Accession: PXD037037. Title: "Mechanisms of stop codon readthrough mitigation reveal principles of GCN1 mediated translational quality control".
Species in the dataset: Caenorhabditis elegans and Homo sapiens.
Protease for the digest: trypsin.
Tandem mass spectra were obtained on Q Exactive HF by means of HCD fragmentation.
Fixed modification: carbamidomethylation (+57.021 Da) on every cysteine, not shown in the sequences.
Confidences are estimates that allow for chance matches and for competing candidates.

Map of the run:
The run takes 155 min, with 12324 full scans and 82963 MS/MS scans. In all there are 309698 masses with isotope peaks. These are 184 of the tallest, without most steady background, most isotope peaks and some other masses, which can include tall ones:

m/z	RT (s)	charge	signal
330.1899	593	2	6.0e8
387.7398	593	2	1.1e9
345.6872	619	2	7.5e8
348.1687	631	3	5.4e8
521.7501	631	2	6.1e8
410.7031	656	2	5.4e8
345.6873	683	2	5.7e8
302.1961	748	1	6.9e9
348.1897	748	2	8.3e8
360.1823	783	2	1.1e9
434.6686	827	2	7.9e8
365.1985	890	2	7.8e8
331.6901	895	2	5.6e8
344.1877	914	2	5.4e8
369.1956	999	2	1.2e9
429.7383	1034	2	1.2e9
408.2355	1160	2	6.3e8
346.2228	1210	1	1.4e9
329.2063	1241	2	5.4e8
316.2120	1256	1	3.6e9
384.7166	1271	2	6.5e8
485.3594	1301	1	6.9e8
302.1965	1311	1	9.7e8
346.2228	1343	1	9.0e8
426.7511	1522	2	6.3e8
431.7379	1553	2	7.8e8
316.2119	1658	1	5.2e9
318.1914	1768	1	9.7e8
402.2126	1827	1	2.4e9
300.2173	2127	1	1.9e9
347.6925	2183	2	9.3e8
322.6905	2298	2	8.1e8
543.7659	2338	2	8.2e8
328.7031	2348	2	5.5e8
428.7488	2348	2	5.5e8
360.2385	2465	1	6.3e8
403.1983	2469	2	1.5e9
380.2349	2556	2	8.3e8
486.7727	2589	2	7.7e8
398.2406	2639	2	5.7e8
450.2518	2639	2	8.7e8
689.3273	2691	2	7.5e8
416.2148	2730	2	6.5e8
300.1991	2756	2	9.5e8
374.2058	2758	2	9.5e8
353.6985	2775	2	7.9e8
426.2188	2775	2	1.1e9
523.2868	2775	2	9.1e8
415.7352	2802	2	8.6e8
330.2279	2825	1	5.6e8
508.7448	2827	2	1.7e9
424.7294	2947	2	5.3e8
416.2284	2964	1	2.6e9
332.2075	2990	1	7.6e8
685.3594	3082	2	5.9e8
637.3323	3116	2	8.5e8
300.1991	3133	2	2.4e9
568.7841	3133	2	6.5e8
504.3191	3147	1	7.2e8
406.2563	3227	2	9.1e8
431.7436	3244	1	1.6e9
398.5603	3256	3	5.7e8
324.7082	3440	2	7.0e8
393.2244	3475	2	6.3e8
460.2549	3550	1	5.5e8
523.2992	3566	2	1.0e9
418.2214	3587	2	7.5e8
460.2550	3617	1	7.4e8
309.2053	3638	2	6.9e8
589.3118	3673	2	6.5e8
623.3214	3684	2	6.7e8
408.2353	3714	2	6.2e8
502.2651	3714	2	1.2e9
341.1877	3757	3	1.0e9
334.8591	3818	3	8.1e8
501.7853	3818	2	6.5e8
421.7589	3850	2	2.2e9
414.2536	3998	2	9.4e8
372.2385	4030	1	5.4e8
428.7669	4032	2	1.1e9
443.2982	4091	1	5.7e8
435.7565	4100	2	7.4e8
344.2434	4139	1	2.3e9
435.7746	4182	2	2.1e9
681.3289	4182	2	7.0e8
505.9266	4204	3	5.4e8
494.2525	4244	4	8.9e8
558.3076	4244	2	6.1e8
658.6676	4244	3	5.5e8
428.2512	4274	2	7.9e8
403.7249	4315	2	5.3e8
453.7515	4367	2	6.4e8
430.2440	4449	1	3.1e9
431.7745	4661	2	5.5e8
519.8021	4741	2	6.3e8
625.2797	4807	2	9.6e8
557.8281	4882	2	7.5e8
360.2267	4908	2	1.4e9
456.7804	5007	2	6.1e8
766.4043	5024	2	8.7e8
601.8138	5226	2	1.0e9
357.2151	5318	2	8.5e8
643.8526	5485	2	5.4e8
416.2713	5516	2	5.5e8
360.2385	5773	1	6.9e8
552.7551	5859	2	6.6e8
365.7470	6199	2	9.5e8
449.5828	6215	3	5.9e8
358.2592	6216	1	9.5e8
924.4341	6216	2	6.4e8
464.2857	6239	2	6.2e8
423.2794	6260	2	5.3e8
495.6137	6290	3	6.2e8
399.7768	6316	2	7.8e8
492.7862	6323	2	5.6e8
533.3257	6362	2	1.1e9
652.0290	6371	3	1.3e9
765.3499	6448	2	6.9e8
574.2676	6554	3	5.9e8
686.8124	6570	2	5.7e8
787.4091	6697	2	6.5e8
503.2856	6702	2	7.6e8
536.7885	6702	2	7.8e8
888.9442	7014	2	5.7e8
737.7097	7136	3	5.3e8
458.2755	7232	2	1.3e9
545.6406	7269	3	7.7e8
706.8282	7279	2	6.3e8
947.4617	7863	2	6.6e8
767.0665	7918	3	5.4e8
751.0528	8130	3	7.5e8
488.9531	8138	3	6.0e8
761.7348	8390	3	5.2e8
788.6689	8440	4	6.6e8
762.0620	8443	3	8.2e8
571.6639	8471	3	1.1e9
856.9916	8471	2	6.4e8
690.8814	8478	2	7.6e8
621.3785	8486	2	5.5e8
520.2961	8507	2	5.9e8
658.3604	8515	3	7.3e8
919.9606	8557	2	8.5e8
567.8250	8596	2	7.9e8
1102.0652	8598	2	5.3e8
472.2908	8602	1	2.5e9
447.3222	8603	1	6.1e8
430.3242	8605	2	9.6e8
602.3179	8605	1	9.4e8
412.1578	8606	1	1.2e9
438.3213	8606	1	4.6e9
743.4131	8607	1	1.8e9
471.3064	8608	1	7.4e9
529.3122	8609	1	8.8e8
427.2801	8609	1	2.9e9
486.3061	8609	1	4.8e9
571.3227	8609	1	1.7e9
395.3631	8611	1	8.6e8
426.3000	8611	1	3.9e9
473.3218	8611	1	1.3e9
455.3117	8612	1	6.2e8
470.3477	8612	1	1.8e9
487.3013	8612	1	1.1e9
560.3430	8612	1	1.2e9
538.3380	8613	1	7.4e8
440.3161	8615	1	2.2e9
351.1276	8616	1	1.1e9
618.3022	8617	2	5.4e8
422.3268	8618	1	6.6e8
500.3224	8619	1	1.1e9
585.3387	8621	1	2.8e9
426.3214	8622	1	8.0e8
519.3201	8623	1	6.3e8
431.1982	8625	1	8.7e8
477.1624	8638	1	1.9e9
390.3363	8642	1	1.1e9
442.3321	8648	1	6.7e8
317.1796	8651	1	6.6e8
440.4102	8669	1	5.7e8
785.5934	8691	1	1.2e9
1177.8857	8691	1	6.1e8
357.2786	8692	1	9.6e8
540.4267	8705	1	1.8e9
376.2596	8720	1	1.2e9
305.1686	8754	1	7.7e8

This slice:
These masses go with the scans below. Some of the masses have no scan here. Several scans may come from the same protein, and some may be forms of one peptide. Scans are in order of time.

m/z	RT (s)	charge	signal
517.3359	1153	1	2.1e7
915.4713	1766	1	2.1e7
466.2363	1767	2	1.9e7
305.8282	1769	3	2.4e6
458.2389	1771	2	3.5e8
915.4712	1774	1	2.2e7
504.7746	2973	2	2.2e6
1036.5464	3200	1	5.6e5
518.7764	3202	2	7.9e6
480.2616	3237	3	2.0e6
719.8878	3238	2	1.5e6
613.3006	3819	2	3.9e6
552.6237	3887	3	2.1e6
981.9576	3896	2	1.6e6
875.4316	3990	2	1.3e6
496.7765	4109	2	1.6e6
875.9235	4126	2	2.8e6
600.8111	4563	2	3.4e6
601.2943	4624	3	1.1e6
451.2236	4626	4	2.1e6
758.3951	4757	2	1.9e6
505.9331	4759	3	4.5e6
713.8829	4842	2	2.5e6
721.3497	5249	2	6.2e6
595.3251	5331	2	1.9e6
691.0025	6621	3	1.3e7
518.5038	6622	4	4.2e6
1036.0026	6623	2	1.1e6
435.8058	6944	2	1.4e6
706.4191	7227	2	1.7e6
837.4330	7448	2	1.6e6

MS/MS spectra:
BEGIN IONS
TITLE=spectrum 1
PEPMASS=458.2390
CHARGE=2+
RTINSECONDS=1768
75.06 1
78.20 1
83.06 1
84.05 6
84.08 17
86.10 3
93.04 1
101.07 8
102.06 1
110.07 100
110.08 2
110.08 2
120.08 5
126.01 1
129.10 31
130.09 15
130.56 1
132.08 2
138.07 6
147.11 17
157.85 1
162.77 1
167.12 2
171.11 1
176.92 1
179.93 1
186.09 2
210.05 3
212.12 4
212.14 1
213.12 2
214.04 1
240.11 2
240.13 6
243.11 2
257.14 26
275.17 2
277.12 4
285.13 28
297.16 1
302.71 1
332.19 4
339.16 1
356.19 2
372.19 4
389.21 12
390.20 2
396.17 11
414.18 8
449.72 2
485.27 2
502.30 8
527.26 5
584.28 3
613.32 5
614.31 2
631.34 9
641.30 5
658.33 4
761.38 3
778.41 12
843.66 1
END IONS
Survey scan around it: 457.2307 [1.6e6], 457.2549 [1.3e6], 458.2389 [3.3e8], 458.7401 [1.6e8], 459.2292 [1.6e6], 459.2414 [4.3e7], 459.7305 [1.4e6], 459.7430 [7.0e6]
ID: HFELGGQK
Probability: 99%
Marked peaks: imm. E-H2O = 84.05 | imm. K-NH3 = 84.08 | imm. L/I = 86.10 | imm. Q = 101.07 | imm. E = 102.06 | imm. H = 110.07 | imm. F = 120.08 | y1-H2O = 129.10 | y1-NH3 = 130.09 | y1 = 147.11 | internal-LG = 171.11 | internal-GQ = 186.09 | internal-GGQ = 243.11 | a2 = 257.14 | y2 = 275.17 | internal-FE = 277.12 | b2 = 285.13 | y3 = 332.19 | internal-LGGQ = 356.19 | y4-NH3 = 372.19 | y4 = 389.21 | internal-FEL = 390.20 | b3-H2O = 396.17 | b3 = 414.18 | parent-NH3++ = 449.72 | y5-NH3 = 485.27 | y5 = 502.30 | b4 = 527.26 | b5 = 584.28 | y6-H2O = 613.32 | y6-NH3 = 614.31 | y6 = 631.34 | b6 = 641.30 | y7-NH3 = 761.38 | y7 = 778.41

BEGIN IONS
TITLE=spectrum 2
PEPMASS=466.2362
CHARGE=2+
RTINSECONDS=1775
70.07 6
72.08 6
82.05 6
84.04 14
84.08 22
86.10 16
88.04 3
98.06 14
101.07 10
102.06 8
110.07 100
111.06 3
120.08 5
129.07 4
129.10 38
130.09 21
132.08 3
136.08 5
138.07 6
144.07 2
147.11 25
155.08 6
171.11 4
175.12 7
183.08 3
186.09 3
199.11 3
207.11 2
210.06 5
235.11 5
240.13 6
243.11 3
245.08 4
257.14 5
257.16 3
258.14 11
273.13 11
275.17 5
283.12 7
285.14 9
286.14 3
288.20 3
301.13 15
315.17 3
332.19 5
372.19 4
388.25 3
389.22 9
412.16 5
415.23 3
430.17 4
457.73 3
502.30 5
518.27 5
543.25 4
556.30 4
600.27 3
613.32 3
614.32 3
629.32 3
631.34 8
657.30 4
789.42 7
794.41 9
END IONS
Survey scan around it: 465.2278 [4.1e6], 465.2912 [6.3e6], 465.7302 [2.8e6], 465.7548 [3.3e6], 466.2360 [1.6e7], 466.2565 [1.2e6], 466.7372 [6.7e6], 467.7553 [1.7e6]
ID: unassigned

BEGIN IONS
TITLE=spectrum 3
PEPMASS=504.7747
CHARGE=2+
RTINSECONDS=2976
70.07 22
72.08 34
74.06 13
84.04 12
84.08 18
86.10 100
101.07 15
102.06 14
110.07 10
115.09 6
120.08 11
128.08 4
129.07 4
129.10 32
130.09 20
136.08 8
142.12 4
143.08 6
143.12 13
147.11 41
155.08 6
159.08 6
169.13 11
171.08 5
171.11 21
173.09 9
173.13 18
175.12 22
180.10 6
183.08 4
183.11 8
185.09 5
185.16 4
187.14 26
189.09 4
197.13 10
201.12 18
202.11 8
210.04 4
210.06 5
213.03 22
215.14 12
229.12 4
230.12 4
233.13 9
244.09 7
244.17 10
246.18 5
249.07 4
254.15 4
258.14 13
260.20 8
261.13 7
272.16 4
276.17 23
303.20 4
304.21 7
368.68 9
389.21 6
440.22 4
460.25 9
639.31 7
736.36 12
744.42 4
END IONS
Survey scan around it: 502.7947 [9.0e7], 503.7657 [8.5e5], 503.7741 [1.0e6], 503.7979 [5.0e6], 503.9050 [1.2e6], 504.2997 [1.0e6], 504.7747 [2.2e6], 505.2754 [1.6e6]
ID: LSATQLTM(ox)K
Probability: 90%
Marked peaks: imm. T = 74.06 | imm. Q-NH3 = 84.04 | imm. K-NH3 = 84.08 | imm. L/I = 86.10 | imm. Q = 101.07 | y1-H2O = 129.10 | y1-NH3 = 130.09 | y1 = 147.11 | a2 = 173.13 | b2-H2O = 183.11 | b2 = 201.12 | a3 = 244.17 | b3-H2O = 254.15 | b3 = 272.16 | y7-CH4SO = 744.42

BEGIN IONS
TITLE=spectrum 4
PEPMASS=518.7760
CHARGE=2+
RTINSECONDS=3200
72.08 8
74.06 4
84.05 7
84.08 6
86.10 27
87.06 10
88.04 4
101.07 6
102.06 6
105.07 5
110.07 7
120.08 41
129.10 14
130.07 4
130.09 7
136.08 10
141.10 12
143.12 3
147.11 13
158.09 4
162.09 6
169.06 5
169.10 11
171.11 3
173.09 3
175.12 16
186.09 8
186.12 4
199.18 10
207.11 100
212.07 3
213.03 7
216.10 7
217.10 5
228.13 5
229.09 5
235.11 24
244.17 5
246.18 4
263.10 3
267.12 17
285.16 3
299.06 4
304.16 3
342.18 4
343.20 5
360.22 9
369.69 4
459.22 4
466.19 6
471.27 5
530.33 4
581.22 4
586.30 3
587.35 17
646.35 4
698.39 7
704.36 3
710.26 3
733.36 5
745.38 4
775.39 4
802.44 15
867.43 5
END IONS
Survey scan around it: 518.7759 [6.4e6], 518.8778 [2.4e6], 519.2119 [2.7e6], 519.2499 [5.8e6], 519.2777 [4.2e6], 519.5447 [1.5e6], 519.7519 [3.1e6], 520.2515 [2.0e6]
ID: SFSQGGINVK
Probability: 99%
Marked peaks: imm. V = 72.08 | imm. Q-NH3 = 84.05 | imm. K-NH3 = 84.08 | imm. L/I = 86.10 | imm. N = 87.06 | imm. Q = 101.07 | imm. F = 120.08 | y1-H2O = 129.10 | y1-NH3 = 130.09 | internal-GI-CO = 143.12 | y1 = 147.11 | internal-QG-CO = 158.09 | internal-GI = 171.11 | internal-QG = 186.09 | a2 = 207.11 | internal-SQ = 216.10 | b2-H2O = 217.10 | internal-IN = 228.13 | b2 = 235.11 | y2 = 246.18 | internal-GIN = 285.16 | internal-GGIN = 342.18 | y3-NH3 = 343.20 | y3 = 360.22 | y5 = 530.33 | y6 = 587.35 | y7-NH3 = 698.39 | y8 = 802.44

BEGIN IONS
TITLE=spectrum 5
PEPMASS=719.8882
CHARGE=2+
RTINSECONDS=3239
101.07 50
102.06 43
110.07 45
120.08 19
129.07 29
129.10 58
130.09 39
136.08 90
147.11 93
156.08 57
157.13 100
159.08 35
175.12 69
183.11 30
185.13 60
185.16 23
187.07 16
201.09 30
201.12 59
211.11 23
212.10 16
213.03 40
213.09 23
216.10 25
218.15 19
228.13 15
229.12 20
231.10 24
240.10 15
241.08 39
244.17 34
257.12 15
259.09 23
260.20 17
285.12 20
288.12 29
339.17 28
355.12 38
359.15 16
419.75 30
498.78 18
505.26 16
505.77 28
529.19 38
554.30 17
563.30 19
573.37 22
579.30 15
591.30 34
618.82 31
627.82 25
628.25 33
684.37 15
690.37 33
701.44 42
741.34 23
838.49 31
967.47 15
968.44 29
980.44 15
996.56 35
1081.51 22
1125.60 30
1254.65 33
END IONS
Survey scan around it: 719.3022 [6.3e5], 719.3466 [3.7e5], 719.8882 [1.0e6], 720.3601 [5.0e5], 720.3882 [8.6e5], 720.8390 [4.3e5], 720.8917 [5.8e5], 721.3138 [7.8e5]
ID: AIEEGTHQTLLAR
Probability: 99%
Marked peaks: imm. Q = 101.07 | imm. E = 102.06 | imm. H = 110.07 | a2 = 157.13 | y1 = 175.12 | b2 = 185.13 | internal-EGT = 288.12 | y7++ = 419.75 | y9++ = 498.78 | y10-H2O++ = 554.30 | y10++ = 563.30 | y5 = 573.37 | y11-H2O++ = 618.82 | y11++ = 627.82 | y12++ = 684.37 | y6 = 701.44 | y7 = 838.49 | y9 = 996.56 | y10 = 1125.60 | y11 = 1254.65

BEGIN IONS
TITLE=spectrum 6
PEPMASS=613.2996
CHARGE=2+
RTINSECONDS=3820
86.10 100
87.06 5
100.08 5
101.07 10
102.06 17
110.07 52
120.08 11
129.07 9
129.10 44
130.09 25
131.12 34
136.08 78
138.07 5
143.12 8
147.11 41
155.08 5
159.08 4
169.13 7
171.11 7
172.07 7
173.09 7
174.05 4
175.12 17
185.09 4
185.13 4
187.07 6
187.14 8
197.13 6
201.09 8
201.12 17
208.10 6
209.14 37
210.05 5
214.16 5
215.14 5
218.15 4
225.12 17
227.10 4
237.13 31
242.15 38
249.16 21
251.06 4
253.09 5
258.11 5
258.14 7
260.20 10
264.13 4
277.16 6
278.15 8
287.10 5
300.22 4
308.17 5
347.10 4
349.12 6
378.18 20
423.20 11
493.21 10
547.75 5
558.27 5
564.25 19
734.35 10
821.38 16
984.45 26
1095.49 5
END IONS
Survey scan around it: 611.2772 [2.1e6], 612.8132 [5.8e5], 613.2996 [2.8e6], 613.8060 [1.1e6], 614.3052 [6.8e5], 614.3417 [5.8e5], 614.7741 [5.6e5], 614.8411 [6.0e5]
ID: LQYSGIADCAK
Probability: 99%
Marked peaks: imm. L/I = 86.10 | imm. Q = 101.07 | y1-H2O = 129.10 | y1-NH3 = 130.09 | imm. Y = 136.08 | internal-GI-CO = 143.12 | y1 = 147.11 | internal-AD-CO = 159.08 | internal-GI = 171.11 | internal-IA = 185.13 | internal-AD = 187.07 | y2-NH3 = 201.12 | a2 = 214.16 | y2 = 218.15 | b2-NH3 = 225.12 | b2 = 242.15 | internal-SGI = 258.14 | internal-ADC = 347.10 | y3 = 378.18 | y4 = 493.21 | y10-H2O++ = 547.75 | y5 = 564.25 | y7 = 734.35 | y8 = 821.38 | y9 = 984.45 | y10-NH3 = 1095.49

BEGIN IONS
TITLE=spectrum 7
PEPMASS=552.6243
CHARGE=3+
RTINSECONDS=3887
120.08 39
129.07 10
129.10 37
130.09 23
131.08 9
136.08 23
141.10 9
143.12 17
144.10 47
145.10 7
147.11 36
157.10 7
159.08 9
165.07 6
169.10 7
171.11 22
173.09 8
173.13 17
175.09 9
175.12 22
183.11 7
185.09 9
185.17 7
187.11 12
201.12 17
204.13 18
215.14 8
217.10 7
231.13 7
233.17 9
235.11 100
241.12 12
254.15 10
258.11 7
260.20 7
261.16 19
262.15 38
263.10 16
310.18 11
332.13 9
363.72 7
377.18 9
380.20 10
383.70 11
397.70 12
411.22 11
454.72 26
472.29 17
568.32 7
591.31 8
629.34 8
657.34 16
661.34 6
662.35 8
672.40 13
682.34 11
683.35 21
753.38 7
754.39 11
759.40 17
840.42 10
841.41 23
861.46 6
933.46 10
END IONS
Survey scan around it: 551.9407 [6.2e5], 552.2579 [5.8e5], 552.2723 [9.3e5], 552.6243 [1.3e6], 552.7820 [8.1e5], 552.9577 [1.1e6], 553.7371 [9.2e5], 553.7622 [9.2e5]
ID: ADRNSLHNLTSEIGK selected as M+1
Probability: 85%
Alternative assignments: something else, 15%
Marked peaks: y1-H2O = 129.10 | y1-NH3 = 130.09 | y1 = 147.11 | a2 = 159.08 | y2-NH3 = 187.11 | y2 = 204.13 | b7++ = 397.70 | b8++ = 454.72 | y11-NH3++ = 591.31 | a6 = 629.34 | b6 = 657.34 | y8 = 861.46

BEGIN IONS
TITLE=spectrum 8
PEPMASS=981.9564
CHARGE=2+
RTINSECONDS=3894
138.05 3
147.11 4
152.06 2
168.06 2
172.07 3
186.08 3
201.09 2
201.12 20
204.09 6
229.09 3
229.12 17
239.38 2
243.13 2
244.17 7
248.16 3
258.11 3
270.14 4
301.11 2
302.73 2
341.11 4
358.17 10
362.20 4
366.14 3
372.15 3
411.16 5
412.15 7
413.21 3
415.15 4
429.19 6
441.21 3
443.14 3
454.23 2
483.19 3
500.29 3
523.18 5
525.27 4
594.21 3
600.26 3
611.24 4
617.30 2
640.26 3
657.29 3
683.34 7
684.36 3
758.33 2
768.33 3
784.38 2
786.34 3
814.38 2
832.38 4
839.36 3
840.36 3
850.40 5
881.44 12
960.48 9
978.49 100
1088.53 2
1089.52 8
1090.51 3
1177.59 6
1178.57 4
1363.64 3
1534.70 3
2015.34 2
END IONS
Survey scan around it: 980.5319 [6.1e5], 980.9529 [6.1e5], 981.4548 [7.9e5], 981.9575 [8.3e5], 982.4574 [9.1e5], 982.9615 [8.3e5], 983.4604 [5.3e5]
ID: DLEAGNGEAQPPTGTYNTK
Probability: 99%
Marked peaks: y1 = 147.11 | internal-GN = 172.07 | internal-EA = 201.09 | a2 = 201.12 | internal-GNG = 229.09 | b2 = 229.12 | internal-LE = 243.13 | y2 = 248.16 | internal-EAG = 258.11 | internal-NGE = 301.11 | b3 = 358.17 | y3 = 362.20 | internal-EAGN = 372.15 | y4 = 525.27 | b6 = 600.26 | internal-PPTGTY = 617.30 | b7-NH3 = 640.26 | b7 = 657.29 | y6 = 683.34 | a8 = 758.33 | y7 = 784.38 | b8 = 786.34 | b9-H2O = 839.36 | b9-H2O isotope = 840.36 | y8 = 881.44 | y9-H2O = 960.48 | y9 = 978.49 | y10-H2O = 1088.53 | y10-NH3 = 1089.52 | y11 = 1177.59 | y13 = 1363.64 | y15 = 1534.70

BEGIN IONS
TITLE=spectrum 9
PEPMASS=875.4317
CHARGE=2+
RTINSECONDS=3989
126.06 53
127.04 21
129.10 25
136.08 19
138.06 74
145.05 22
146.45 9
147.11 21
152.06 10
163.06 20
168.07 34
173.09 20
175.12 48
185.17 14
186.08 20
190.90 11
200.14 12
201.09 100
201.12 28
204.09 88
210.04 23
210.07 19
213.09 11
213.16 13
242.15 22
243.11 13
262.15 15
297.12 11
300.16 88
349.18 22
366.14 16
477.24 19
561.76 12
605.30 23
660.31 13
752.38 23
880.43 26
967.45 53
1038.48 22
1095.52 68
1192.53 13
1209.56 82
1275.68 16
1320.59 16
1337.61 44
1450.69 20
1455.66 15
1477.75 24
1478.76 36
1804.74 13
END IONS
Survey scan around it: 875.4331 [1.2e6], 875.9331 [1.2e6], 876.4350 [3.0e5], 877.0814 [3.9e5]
ID: AEVLQNGASQFQQSSR
Probability: 99%
Marked peaks: a2 = 173.09 | y1 = 175.12 | internal-VL-CO = 185.17 | b2 = 201.09 | internal-VL = 213.16 | internal-LQ = 242.15 | internal-QN = 243.11 | y2 = 262.15 | b3 = 300.16 | y3 = 349.18 | y4 = 477.24 | y5 = 605.30 | y12-H2O++ = 660.31 | y6 = 752.38 | y7 = 880.43 | y8 = 967.45 | y9 = 1038.48 | y10 = 1095.52 | y11-NH3 = 1192.53 | y11 = 1209.56 | y12-NH3 = 1320.59 | y12 = 1337.61 | y13 = 1450.69

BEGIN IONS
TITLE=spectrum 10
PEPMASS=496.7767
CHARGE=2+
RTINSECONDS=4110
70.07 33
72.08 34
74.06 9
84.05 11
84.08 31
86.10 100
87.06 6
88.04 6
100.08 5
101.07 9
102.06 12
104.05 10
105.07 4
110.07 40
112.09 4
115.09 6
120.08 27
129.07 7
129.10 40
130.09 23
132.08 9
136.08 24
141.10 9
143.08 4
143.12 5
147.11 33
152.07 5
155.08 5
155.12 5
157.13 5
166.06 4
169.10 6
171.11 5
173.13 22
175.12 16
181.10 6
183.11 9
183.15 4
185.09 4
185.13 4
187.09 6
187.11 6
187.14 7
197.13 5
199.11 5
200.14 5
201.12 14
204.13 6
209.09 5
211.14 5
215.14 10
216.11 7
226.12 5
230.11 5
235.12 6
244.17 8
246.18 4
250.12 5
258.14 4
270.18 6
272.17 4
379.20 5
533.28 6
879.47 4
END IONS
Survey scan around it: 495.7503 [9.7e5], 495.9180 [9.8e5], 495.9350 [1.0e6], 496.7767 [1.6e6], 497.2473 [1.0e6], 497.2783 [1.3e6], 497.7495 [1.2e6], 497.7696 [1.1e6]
ID: LSATQLTMK
Probability: 90%
Marked peaks: imm. T = 74.06 | imm. Q-NH3 = 84.05 | imm. K-NH3 = 84.08 | imm. L/I = 86.10 | imm. Q = 101.07 | imm. M = 104.05 | y1-H2O = 129.10 | y1-NH3 = 130.09 | y1 = 147.11 | a2 = 173.13 | b2-H2O = 183.11 | b2 = 201.12 | a3 = 244.17 | y3 = 379.20 | y8 = 879.47

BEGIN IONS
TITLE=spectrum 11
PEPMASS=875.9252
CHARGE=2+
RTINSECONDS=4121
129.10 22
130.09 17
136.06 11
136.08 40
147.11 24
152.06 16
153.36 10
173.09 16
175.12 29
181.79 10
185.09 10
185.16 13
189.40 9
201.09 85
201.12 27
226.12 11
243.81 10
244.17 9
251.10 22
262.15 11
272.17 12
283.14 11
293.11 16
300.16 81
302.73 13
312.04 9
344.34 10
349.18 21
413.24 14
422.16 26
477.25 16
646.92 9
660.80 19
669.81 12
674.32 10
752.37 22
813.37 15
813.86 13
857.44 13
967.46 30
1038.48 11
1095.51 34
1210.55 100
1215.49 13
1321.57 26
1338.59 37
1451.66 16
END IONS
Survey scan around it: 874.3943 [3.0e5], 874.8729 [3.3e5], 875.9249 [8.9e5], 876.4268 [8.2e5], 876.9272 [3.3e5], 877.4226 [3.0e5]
Compared with scan 9, this peptide measures about 0.99 Da heavier. Shared peaks include that scan's y1, y2, y3, y4, y6, y8, y9 and y10. Moved by the same mass: scan 9's y11 to 1210.55, y12 to 1338.59.
ID: AEVLQN(deam)GASQFQQSSR
Probability: 99%
Marked peaks: a2 = 173.09 | y1 = 175.12 | b2 = 201.09 | y2 = 262.15 | b3 = 300.16 | y3 = 349.18 | b4 = 413.24 | y4 = 477.25 | y12-H2O++ = 660.80 | y12++ = 669.81 | y6 = 752.37 | y8 = 967.46 | y9 = 1038.48 | y10 = 1095.51 | y11 = 1210.55 | y12-NH3 = 1321.57 | y12 = 1338.59

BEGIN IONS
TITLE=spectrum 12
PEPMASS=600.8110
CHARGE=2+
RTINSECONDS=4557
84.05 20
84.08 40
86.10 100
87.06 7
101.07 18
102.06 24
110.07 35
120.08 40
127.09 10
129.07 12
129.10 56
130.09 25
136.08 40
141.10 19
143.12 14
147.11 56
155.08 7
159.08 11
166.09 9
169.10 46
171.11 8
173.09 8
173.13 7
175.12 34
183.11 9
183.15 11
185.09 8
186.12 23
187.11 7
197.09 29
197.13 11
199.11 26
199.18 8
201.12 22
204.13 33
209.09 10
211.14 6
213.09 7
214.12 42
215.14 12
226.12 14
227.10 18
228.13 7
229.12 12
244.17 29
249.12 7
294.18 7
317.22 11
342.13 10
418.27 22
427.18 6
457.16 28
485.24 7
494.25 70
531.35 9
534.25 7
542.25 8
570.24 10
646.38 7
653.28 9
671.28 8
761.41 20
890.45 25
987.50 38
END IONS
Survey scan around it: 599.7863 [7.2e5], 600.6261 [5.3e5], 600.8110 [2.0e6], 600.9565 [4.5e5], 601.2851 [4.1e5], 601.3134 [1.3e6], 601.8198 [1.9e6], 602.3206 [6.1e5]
ID: VNPEDDITLGK
Probability: 99%
Marked peaks: imm. E-H2O = 84.05 | imm. K-NH3 = 84.08 | imm. L/I = 86.10 | imm. N = 87.06 | imm. E = 102.06 | y1-H2O = 129.10 | y1-NH3 = 130.09 | internal-LG-CO = 143.12 | y1 = 147.11 | internal-LG = 171.11 | a2 = 186.12 | y2-NH3 = 187.11 | b2-NH3 = 197.09 | internal-IT-H2O = 197.13 | internal-PE-CO = 199.11 | internal-DI-CO = 201.12 | y2 = 204.13 | internal-PE-H2O = 209.09 | b2 = 214.12 | internal-IT = 215.14 | internal-PE = 227.10 | internal-DI = 229.12 | y3 = 317.22 | internal-PED = 342.13 | y4 = 418.27 | internal-PEDD = 457.16 | y9-H2O++ = 485.24 | y9++ = 494.25 | y5 = 531.35 | internal-PEDDI = 570.24 | y6 = 646.38 | internal-PEDDIT = 671.28 | y7 = 761.41 | y8 = 890.45 | y9 = 987.50

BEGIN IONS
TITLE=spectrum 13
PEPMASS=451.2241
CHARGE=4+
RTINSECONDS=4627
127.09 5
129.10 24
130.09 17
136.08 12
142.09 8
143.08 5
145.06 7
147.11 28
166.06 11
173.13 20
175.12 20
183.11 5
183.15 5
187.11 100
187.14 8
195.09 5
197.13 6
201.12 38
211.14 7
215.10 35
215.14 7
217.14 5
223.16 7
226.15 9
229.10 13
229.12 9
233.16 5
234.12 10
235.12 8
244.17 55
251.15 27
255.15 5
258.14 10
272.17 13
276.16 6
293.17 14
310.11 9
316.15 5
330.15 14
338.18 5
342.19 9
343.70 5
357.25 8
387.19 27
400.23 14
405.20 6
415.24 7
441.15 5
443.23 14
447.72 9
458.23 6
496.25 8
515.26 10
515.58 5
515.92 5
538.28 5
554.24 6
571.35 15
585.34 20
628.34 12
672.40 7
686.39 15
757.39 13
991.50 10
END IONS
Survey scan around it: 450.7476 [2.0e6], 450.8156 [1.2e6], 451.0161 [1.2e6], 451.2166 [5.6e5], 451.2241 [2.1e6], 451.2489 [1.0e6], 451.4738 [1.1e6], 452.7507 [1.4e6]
ID: GSIDGHMLPHEIDQPR
Probability: 99%
Marked peaks: b2 = 145.06 | y1 = 175.12 | y2-NH3 = 255.15 | b3 = 258.14 | y2 = 272.17 | y3 = 400.23 | y7++ = 447.72 | y11+++ = 458.23 | y8++ = 496.25 | y4 = 515.26 | y13+++ = 515.58 | y13+++ isotope = 515.92 | y5 = 628.34 | y6 = 757.39 | y8 = 991.50

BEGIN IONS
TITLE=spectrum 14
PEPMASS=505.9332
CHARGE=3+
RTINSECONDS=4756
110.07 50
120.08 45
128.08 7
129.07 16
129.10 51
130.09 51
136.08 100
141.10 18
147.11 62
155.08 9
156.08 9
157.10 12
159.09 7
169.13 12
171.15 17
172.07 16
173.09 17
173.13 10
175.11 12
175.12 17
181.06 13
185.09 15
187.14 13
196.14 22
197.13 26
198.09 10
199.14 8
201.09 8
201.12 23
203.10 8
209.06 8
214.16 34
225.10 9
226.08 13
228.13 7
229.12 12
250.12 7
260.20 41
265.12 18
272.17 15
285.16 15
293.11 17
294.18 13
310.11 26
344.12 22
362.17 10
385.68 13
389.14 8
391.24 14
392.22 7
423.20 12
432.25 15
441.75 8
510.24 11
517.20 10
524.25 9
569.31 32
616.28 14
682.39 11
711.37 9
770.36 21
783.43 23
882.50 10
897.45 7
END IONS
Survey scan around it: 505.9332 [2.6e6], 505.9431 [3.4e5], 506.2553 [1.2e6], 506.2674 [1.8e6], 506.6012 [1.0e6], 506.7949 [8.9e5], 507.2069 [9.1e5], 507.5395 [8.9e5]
ID: QNYEVVTIHGDLK
Probability: 99%
Marked peaks: imm. H = 110.07 | y1-H2O = 129.10 | y1-NH3 = 130.09 | imm. Y = 136.08 | y1 = 147.11 | internal-VV-CO = 171.15 | internal-VT-CO = 173.13 | internal-VV = 199.14 | internal-VT = 201.12 | b2-H2O = 225.10 | b2-NH3 = 226.08 | internal-EV = 229.12 | y2 = 260.20 | internal-YE-CO = 265.12 | y5++ = 285.16 | internal-YE = 293.11 | internal-HGD = 310.11 | b3-NH3 = 389.14 | y7++ = 392.22 | internal-IHGD = 423.20 | y4 = 432.25 | y8++ = 441.75 | b4-H2O = 517.20 | y5 = 569.31 | b5-H2O = 616.28 | y6 = 682.39 | y7 = 783.43 | y8 = 882.50

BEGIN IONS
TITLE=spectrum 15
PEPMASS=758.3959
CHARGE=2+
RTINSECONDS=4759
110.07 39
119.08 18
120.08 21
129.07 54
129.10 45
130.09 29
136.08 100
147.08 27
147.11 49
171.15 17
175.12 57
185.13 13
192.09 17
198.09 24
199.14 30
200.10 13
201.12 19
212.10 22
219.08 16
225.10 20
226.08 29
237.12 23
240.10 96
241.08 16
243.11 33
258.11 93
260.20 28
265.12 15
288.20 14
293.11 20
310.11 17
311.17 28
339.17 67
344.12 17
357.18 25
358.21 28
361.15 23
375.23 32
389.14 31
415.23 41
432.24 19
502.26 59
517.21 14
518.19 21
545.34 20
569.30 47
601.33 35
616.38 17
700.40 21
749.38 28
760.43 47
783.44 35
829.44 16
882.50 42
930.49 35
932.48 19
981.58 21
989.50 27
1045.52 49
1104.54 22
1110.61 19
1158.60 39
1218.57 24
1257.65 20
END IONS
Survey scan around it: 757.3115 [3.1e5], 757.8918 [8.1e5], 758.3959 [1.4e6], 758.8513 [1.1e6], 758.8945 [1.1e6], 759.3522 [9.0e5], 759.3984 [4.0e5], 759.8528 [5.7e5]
The same neutral mass as scan 14, at another charge and at about the same time. The peaks in common include that scan's y1, y2, y4, y5, y7 and y8.
ID: QNYEVVTIHGDLK
Probability: 99%
Marked peaks: imm. H = 110.07 | y1-H2O = 129.10 | y1-NH3 = 130.09 | imm. Y = 136.08 | y1 = 147.11 | b2-H2O = 225.10 | b2-NH3 = 226.08 | b2 = 243.11 | y2 = 260.20 | internal-HGD = 310.11 | b3-NH3 = 389.14 | y4 = 432.24 | b4-H2O = 517.21 | b4-NH3 = 518.19 | y5 = 569.30 | parent-H2O++ = 749.38 | y7 = 783.44 | y8 = 882.50 | y9 = 981.58 | y10 = 1110.61
Likely co-fragmented peptide: EQVLDTEVVSGPNK, 2+, precursor 757.89. Ions: b2 = 258.11 | b3 = 357.18 | y3 = 358.21 | y4 = 415.23 | y5 = 502.26 | y6 = 601.33 | y7 = 700.40 | y8 = 829.44 | y9 = 930.49 | y10 = 1045.52 | y11 = 1158.60

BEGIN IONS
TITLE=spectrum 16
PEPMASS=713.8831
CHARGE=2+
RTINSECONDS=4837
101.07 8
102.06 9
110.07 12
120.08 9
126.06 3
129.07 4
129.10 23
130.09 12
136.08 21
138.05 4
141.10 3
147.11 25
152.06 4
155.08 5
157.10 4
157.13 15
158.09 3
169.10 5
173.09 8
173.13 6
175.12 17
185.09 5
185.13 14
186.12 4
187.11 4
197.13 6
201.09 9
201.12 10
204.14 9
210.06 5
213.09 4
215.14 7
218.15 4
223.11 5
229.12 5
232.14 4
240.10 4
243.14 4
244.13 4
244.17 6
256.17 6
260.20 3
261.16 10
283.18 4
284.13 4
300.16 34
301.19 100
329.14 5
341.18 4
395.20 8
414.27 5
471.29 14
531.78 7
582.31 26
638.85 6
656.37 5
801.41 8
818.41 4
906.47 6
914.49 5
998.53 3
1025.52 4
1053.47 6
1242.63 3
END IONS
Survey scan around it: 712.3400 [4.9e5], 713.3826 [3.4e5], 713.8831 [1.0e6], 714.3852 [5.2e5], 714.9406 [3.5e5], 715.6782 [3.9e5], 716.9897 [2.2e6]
ID: AIAEQIDNTPIGGK
Probability: 99%
Marked peaks: imm. Q = 101.07 | imm. E = 102.06 | y1-H2O = 129.10 | y1-NH3 = 130.09 | y1 = 147.11 | a2 = 157.13 | b2 = 185.13 | y2-H2O = 186.12 | y2-NH3 = 187.11 | y2 = 204.14 | y3-NH3 = 244.13 | b3 = 256.17 | y3 = 261.16 | internal-AEQ = 329.14 | y5 = 471.29 | y8 = 801.41 | y9 = 914.49 | y10-NH3 = 1025.52 | y12 = 1242.63

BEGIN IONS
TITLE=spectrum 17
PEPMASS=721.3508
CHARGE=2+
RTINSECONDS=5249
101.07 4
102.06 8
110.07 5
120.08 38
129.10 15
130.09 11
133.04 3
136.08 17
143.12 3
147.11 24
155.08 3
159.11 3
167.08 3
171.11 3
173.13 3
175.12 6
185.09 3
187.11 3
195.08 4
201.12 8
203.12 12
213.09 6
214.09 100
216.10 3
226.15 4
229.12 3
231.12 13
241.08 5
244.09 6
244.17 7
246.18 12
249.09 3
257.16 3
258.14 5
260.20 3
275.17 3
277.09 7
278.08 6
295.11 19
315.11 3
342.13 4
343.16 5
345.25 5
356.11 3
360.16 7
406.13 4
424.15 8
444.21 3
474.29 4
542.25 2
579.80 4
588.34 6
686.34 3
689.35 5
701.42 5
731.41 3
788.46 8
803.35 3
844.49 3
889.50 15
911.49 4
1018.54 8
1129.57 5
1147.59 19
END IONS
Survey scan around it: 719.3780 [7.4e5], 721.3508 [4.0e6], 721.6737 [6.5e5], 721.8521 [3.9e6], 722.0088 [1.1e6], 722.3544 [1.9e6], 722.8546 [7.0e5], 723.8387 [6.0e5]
ID: FM(ox)EETSLNEVVK
Probability: 99%
Marked peaks: imm. E = 102.06 | imm. F = 120.08 | y1-H2O = 129.10 | y1-NH3 = 130.09 | y1 = 147.11 | y2 = 246.18 | b2 = 295.11 | internal-NEV = 343.16 | y3 = 345.25 | b3-CH4SO = 360.16 | internal-M(ox)EE = 406.13 | b3 = 424.15 | internal-SLNE = 444.21 | y4 = 474.29 | y5 = 588.34 | parent-CH4SO++ = 689.35 | y6 = 701.42 | y7 = 788.46 | y8 = 889.50 | y9 = 1018.54 | y10-H2O = 1129.57 | y10 = 1147.59

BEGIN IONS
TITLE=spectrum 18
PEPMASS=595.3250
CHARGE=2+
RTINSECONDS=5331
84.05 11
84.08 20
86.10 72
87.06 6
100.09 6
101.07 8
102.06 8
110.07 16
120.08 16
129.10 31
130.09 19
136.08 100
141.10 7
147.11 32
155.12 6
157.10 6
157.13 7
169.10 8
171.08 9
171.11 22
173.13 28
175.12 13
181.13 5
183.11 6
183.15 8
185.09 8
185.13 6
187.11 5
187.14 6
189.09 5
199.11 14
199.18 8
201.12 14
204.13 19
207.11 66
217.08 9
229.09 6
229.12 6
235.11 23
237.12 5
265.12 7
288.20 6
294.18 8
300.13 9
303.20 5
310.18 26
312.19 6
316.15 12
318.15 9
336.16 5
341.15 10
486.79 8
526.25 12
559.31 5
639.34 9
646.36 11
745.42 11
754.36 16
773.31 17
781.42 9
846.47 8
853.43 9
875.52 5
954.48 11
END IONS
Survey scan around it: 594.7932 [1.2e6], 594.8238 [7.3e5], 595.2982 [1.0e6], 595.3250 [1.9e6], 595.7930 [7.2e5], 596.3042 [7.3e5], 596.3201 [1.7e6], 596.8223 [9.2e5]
ID: TDPSLVQSLTK selected as M+1
Probability: 45%
Alternative assignments: something else, 55%
Marked peaks: imm. Q-NH3 = 84.05 | imm. K-NH3 = 84.08 | imm. L/I = 86.10 | imm. Q = 101.07 | y1-H2O = 129.10 | y1-NH3 = 130.09 | y1 = 147.11 | a2 = 189.09 | b2 = 217.08 | y9++ = 486.79 | y5-NH3 = 559.31 | y8 = 875.52

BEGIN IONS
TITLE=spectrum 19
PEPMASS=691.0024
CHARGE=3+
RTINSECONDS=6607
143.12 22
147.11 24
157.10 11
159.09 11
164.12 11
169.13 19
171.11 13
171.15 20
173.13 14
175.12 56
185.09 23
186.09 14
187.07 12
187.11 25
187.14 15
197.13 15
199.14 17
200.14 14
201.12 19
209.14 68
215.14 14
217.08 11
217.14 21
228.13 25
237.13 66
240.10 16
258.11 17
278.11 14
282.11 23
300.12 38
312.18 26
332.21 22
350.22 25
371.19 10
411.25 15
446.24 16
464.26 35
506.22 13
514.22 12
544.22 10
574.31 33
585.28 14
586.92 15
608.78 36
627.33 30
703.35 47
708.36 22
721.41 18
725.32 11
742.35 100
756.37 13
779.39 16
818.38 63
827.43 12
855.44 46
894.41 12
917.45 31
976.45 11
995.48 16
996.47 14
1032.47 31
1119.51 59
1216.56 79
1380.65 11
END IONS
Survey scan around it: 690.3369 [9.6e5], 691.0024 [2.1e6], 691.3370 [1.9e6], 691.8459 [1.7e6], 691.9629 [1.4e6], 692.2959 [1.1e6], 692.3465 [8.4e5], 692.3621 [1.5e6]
ID: HVINYDLPSDVDEYVHR
Probability: 99%
Marked peaks: internal-PS-CO = 157.10 | y1 = 175.12 | internal-PS = 185.09 | internal-IN-CO = 200.14 | a2 = 209.14 | internal-IN = 228.13 | b2 = 237.13 | internal-NY = 278.11 | internal-PSD-H2O = 282.11 | internal-PSD = 300.12 | y2 = 312.18 | b3-H2O = 332.21 | b3 = 350.22 | y3 = 411.25 | b4 = 464.26 | internal-INYD = 506.22 | internal-PSDVD = 514.22 | y4 = 574.31 | y10++ = 608.78 | b5 = 627.33 | y5 = 703.35 | b6-NH3 = 725.32 | b6 = 742.35 | y6 = 818.38 | b7 = 855.44 | y7 = 917.45 | y8 = 1032.47 | y9 = 1119.51 | y10 = 1216.56

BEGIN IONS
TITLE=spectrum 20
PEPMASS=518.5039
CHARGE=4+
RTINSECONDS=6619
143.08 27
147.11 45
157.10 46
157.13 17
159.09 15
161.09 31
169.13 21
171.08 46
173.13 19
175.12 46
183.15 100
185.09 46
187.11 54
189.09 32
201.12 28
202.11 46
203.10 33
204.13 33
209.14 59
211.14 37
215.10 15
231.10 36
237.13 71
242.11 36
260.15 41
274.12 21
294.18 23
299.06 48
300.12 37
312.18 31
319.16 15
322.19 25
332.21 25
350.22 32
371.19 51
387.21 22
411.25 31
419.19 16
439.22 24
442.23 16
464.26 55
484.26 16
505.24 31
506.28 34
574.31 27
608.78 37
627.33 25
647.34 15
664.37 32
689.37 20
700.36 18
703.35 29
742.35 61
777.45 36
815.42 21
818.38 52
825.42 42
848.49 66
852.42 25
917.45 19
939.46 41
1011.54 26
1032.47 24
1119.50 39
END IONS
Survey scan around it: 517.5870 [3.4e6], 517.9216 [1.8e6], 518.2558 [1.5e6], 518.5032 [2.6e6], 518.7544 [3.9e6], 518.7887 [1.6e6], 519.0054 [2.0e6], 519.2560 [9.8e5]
Same neutral mass as scan 19, in a different charge state and at about the same time. Recurring here: that scan's y3, y4, y5, y6, y7, y8, y9 and y10++.
ID: HVINYDLPSDVDEYVHR
Probability: 99%
Marked peaks: y1 = 175.12 | a2 = 209.14 | b2 = 237.13 | internal-PSD = 300.12 | y2 = 312.18 | b3-H2O = 332.21 | b3 = 350.22 | y3 = 411.25 | b4 = 464.26 | y4 = 574.31 | y10++ = 608.78 | b5 = 627.33 | y5 = 703.35 | b6 = 742.35 | y6 = 818.38 | y7 = 917.45 | y8 = 1032.47 | y9 = 1119.50

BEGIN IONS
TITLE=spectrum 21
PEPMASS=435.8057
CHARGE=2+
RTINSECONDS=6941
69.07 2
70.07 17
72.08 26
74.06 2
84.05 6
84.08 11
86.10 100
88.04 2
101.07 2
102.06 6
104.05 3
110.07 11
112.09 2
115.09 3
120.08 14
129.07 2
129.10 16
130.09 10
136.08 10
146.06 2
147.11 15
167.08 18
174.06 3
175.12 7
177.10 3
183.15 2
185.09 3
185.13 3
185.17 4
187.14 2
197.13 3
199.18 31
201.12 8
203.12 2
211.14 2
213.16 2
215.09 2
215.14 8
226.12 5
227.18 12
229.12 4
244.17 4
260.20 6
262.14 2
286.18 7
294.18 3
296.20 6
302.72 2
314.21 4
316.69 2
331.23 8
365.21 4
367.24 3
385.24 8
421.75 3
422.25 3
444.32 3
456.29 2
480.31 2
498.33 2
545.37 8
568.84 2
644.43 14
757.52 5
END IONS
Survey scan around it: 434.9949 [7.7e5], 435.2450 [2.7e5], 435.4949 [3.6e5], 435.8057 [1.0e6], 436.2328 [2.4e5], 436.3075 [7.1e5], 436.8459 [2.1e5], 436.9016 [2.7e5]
ID: ILVTIALK
Probability: 98%
Marked peaks: imm. V = 72.08 | imm. T = 74.06 | imm. K-NH3 = 84.08 | imm. L/I = 86.10 | y1-H2O = 129.10 | y1-NH3 = 130.09 | y1 = 147.11 | internal-IA = 185.13 | internal-LV-CO = 185.17 | internal-TI-CO = 187.14 | internal-TI-H2O = 197.13 | a2 = 199.18 | internal-VT = 201.12 | internal-LV = 213.16 | internal-TI = 215.14 | b2 = 227.18 | y2 = 260.20 | internal-TIA = 286.18 | y3-NH3 = 314.21 | y3 = 331.23 | internal-VTIA = 385.24 | y4 = 444.32 | y5 = 545.37 | y6 = 644.43 | y7 = 757.52

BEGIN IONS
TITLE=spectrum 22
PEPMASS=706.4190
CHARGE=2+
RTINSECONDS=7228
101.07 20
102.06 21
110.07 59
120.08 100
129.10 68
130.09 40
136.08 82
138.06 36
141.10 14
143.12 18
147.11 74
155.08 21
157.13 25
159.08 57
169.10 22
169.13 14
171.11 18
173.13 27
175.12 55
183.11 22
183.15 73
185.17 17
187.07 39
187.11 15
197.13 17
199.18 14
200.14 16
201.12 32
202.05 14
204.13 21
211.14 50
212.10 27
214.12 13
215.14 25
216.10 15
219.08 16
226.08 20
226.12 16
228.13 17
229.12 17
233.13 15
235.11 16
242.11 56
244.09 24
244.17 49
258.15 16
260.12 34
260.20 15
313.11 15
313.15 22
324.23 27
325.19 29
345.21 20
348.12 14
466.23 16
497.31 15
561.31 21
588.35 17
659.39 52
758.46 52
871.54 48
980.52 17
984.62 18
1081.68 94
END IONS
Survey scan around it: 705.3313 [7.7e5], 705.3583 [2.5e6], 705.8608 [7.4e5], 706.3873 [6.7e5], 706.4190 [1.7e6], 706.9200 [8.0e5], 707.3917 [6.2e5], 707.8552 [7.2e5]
ID: TGTAPILVATAVAAR
Probability: 99%
Marked peaks: b2 = 159.08 | y1 = 175.12 | b3-H2O = 242.11 | b3 = 260.12 | b4-H2O = 313.15 | internal-PIL = 324.23 | y6 = 588.35 | y7 = 659.39 | y8 = 758.46 | y9 = 871.54 | y10 = 984.62 | y11 = 1081.68

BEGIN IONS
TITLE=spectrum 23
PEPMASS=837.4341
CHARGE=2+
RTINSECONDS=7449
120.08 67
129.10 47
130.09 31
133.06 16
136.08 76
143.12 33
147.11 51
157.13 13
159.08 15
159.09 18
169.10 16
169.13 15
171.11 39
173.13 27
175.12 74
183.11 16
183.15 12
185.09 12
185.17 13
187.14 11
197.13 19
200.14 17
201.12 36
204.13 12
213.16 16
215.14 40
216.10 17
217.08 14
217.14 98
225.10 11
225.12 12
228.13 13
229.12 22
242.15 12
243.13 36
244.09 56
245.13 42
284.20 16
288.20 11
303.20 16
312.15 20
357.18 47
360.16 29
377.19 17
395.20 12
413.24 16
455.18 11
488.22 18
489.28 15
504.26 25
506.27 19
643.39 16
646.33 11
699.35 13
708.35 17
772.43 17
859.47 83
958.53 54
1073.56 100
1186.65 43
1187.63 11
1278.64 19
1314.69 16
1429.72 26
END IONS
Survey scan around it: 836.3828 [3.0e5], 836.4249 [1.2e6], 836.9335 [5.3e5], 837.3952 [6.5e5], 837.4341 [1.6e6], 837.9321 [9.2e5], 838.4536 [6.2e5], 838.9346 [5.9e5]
ID: MLDQLDVSENQIIR
Probability: 99%
Marked peaks: y1 = 175.12 | a2 = 217.14 | b2 = 245.13 | y2 = 288.20 | internal-LDQ = 357.18 | b3 = 360.16 | b4 = 488.22 | y5 = 643.39 | y6 = 772.43 | y7 = 859.47 | y8 = 958.53 | y9 = 1073.56 | y10 = 1186.65 | y11 = 1314.69 | y12 = 1429.72

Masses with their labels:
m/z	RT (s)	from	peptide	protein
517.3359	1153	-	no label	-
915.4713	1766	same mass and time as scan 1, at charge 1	HFELGGQK	rpl-36A
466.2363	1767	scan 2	no label	-
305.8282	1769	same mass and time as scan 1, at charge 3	HFELGGQK	rpl-36A
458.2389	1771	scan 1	HFELGGQK	rpl-36A
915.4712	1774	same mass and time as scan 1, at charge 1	HFELGGQK	rpl-36A
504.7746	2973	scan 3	LSATQLTM(ox)K	slc-25a18.1
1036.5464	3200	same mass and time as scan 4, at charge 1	SFSQGGINVK	ztf-7
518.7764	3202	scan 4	SFSQGGINVK	ztf-7
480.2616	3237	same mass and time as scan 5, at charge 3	AIEEGTHQTLLAR	pgp-3
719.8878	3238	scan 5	AIEEGTHQTLLAR	pgp-3
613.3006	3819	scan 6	LQYSGIADCAK	slc-25a18.1
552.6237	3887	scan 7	ADRNSLHNLTSEIGK selected as M+1	let-413
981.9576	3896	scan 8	DLEAGNGEAQPPTGTYNTK	Synaptobrevin-like protein (Q7KIS0)
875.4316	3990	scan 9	AEVLQNGASQFQQSSR	Synaptobrevin-like protein (Q7KIS0)
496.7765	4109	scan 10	LSATQLTMK	slc-25a18.1
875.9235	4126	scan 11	AEVLQN(deam)GASQFQQSSR	Synaptobrevin-like protein (Q7KIS0)
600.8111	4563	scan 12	VNPEDDITLGK	pgp-3
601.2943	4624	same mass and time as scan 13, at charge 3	GSIDGHMLPHEIDQPR	let-413
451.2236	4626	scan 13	GSIDGHMLPHEIDQPR	let-413
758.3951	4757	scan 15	QNYEVVTIHGDLK	laf-1
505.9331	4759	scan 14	QNYEVVTIHGDLK	laf-1
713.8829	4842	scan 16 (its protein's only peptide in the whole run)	AIAEQIDNTPIGGK	Activator of basal transcription 1 (O44734) (rests on one peptide)
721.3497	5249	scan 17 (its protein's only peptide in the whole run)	FM(ox)EETSLNEVVK	C17H12.11 (rests on one peptide)
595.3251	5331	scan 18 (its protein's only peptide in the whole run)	TDPSLVQSLTK selected as M+1 (only a guess)	clec-223, if the peptide is right (rests on one peptide)
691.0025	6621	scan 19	HVINYDLPSDVDEYVHR	laf-1
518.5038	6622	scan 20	HVINYDLPSDVDEYVHR	laf-1
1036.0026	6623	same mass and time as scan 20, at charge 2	HVINYDLPSDVDEYVHR	laf-1
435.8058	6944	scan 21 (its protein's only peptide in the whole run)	ILVTIALK	clec-223 (rests on one peptide)
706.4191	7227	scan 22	TGTAPILVATAVAAR	laf-1
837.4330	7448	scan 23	MLDQLDVSENQIIR	let-413

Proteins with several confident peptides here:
- Scans 3, 6 and 10: 2 peptides of Mitochondrial glutamate carrier 1 (slc-25a18.1, Q93540). These scans cover residues 48-58 and 156-164 of its 313 residues.
- Scans 5 and 12: 2 peptides of Multidrug resistance protein pgp-3 (pgp-3, P34713). These scans cover residues 6-16 and 1243-1255 of its 1268 residues.
- Scans 7, 13 and 23: 3 peptides of Protein Scribble homolog let-413 (let-413, O61967). These scans cover residues 221-234, 273-287 and 486-501 of its 699 residues.
- Scans 8, 9 and 11: 2 peptides of Synaptobrevin-like protein (Q7KIS0). These scans cover residues 14-32 and 69-84 of its 118 residues.
- Scans 14, 15, 19, 20 and 22: 3 peptides of ATP-dependent RNA helicase laf-1 (laf-1, D0PV95). These scans cover residues 515-527, 540-554 and 563-579 of its 708 residues.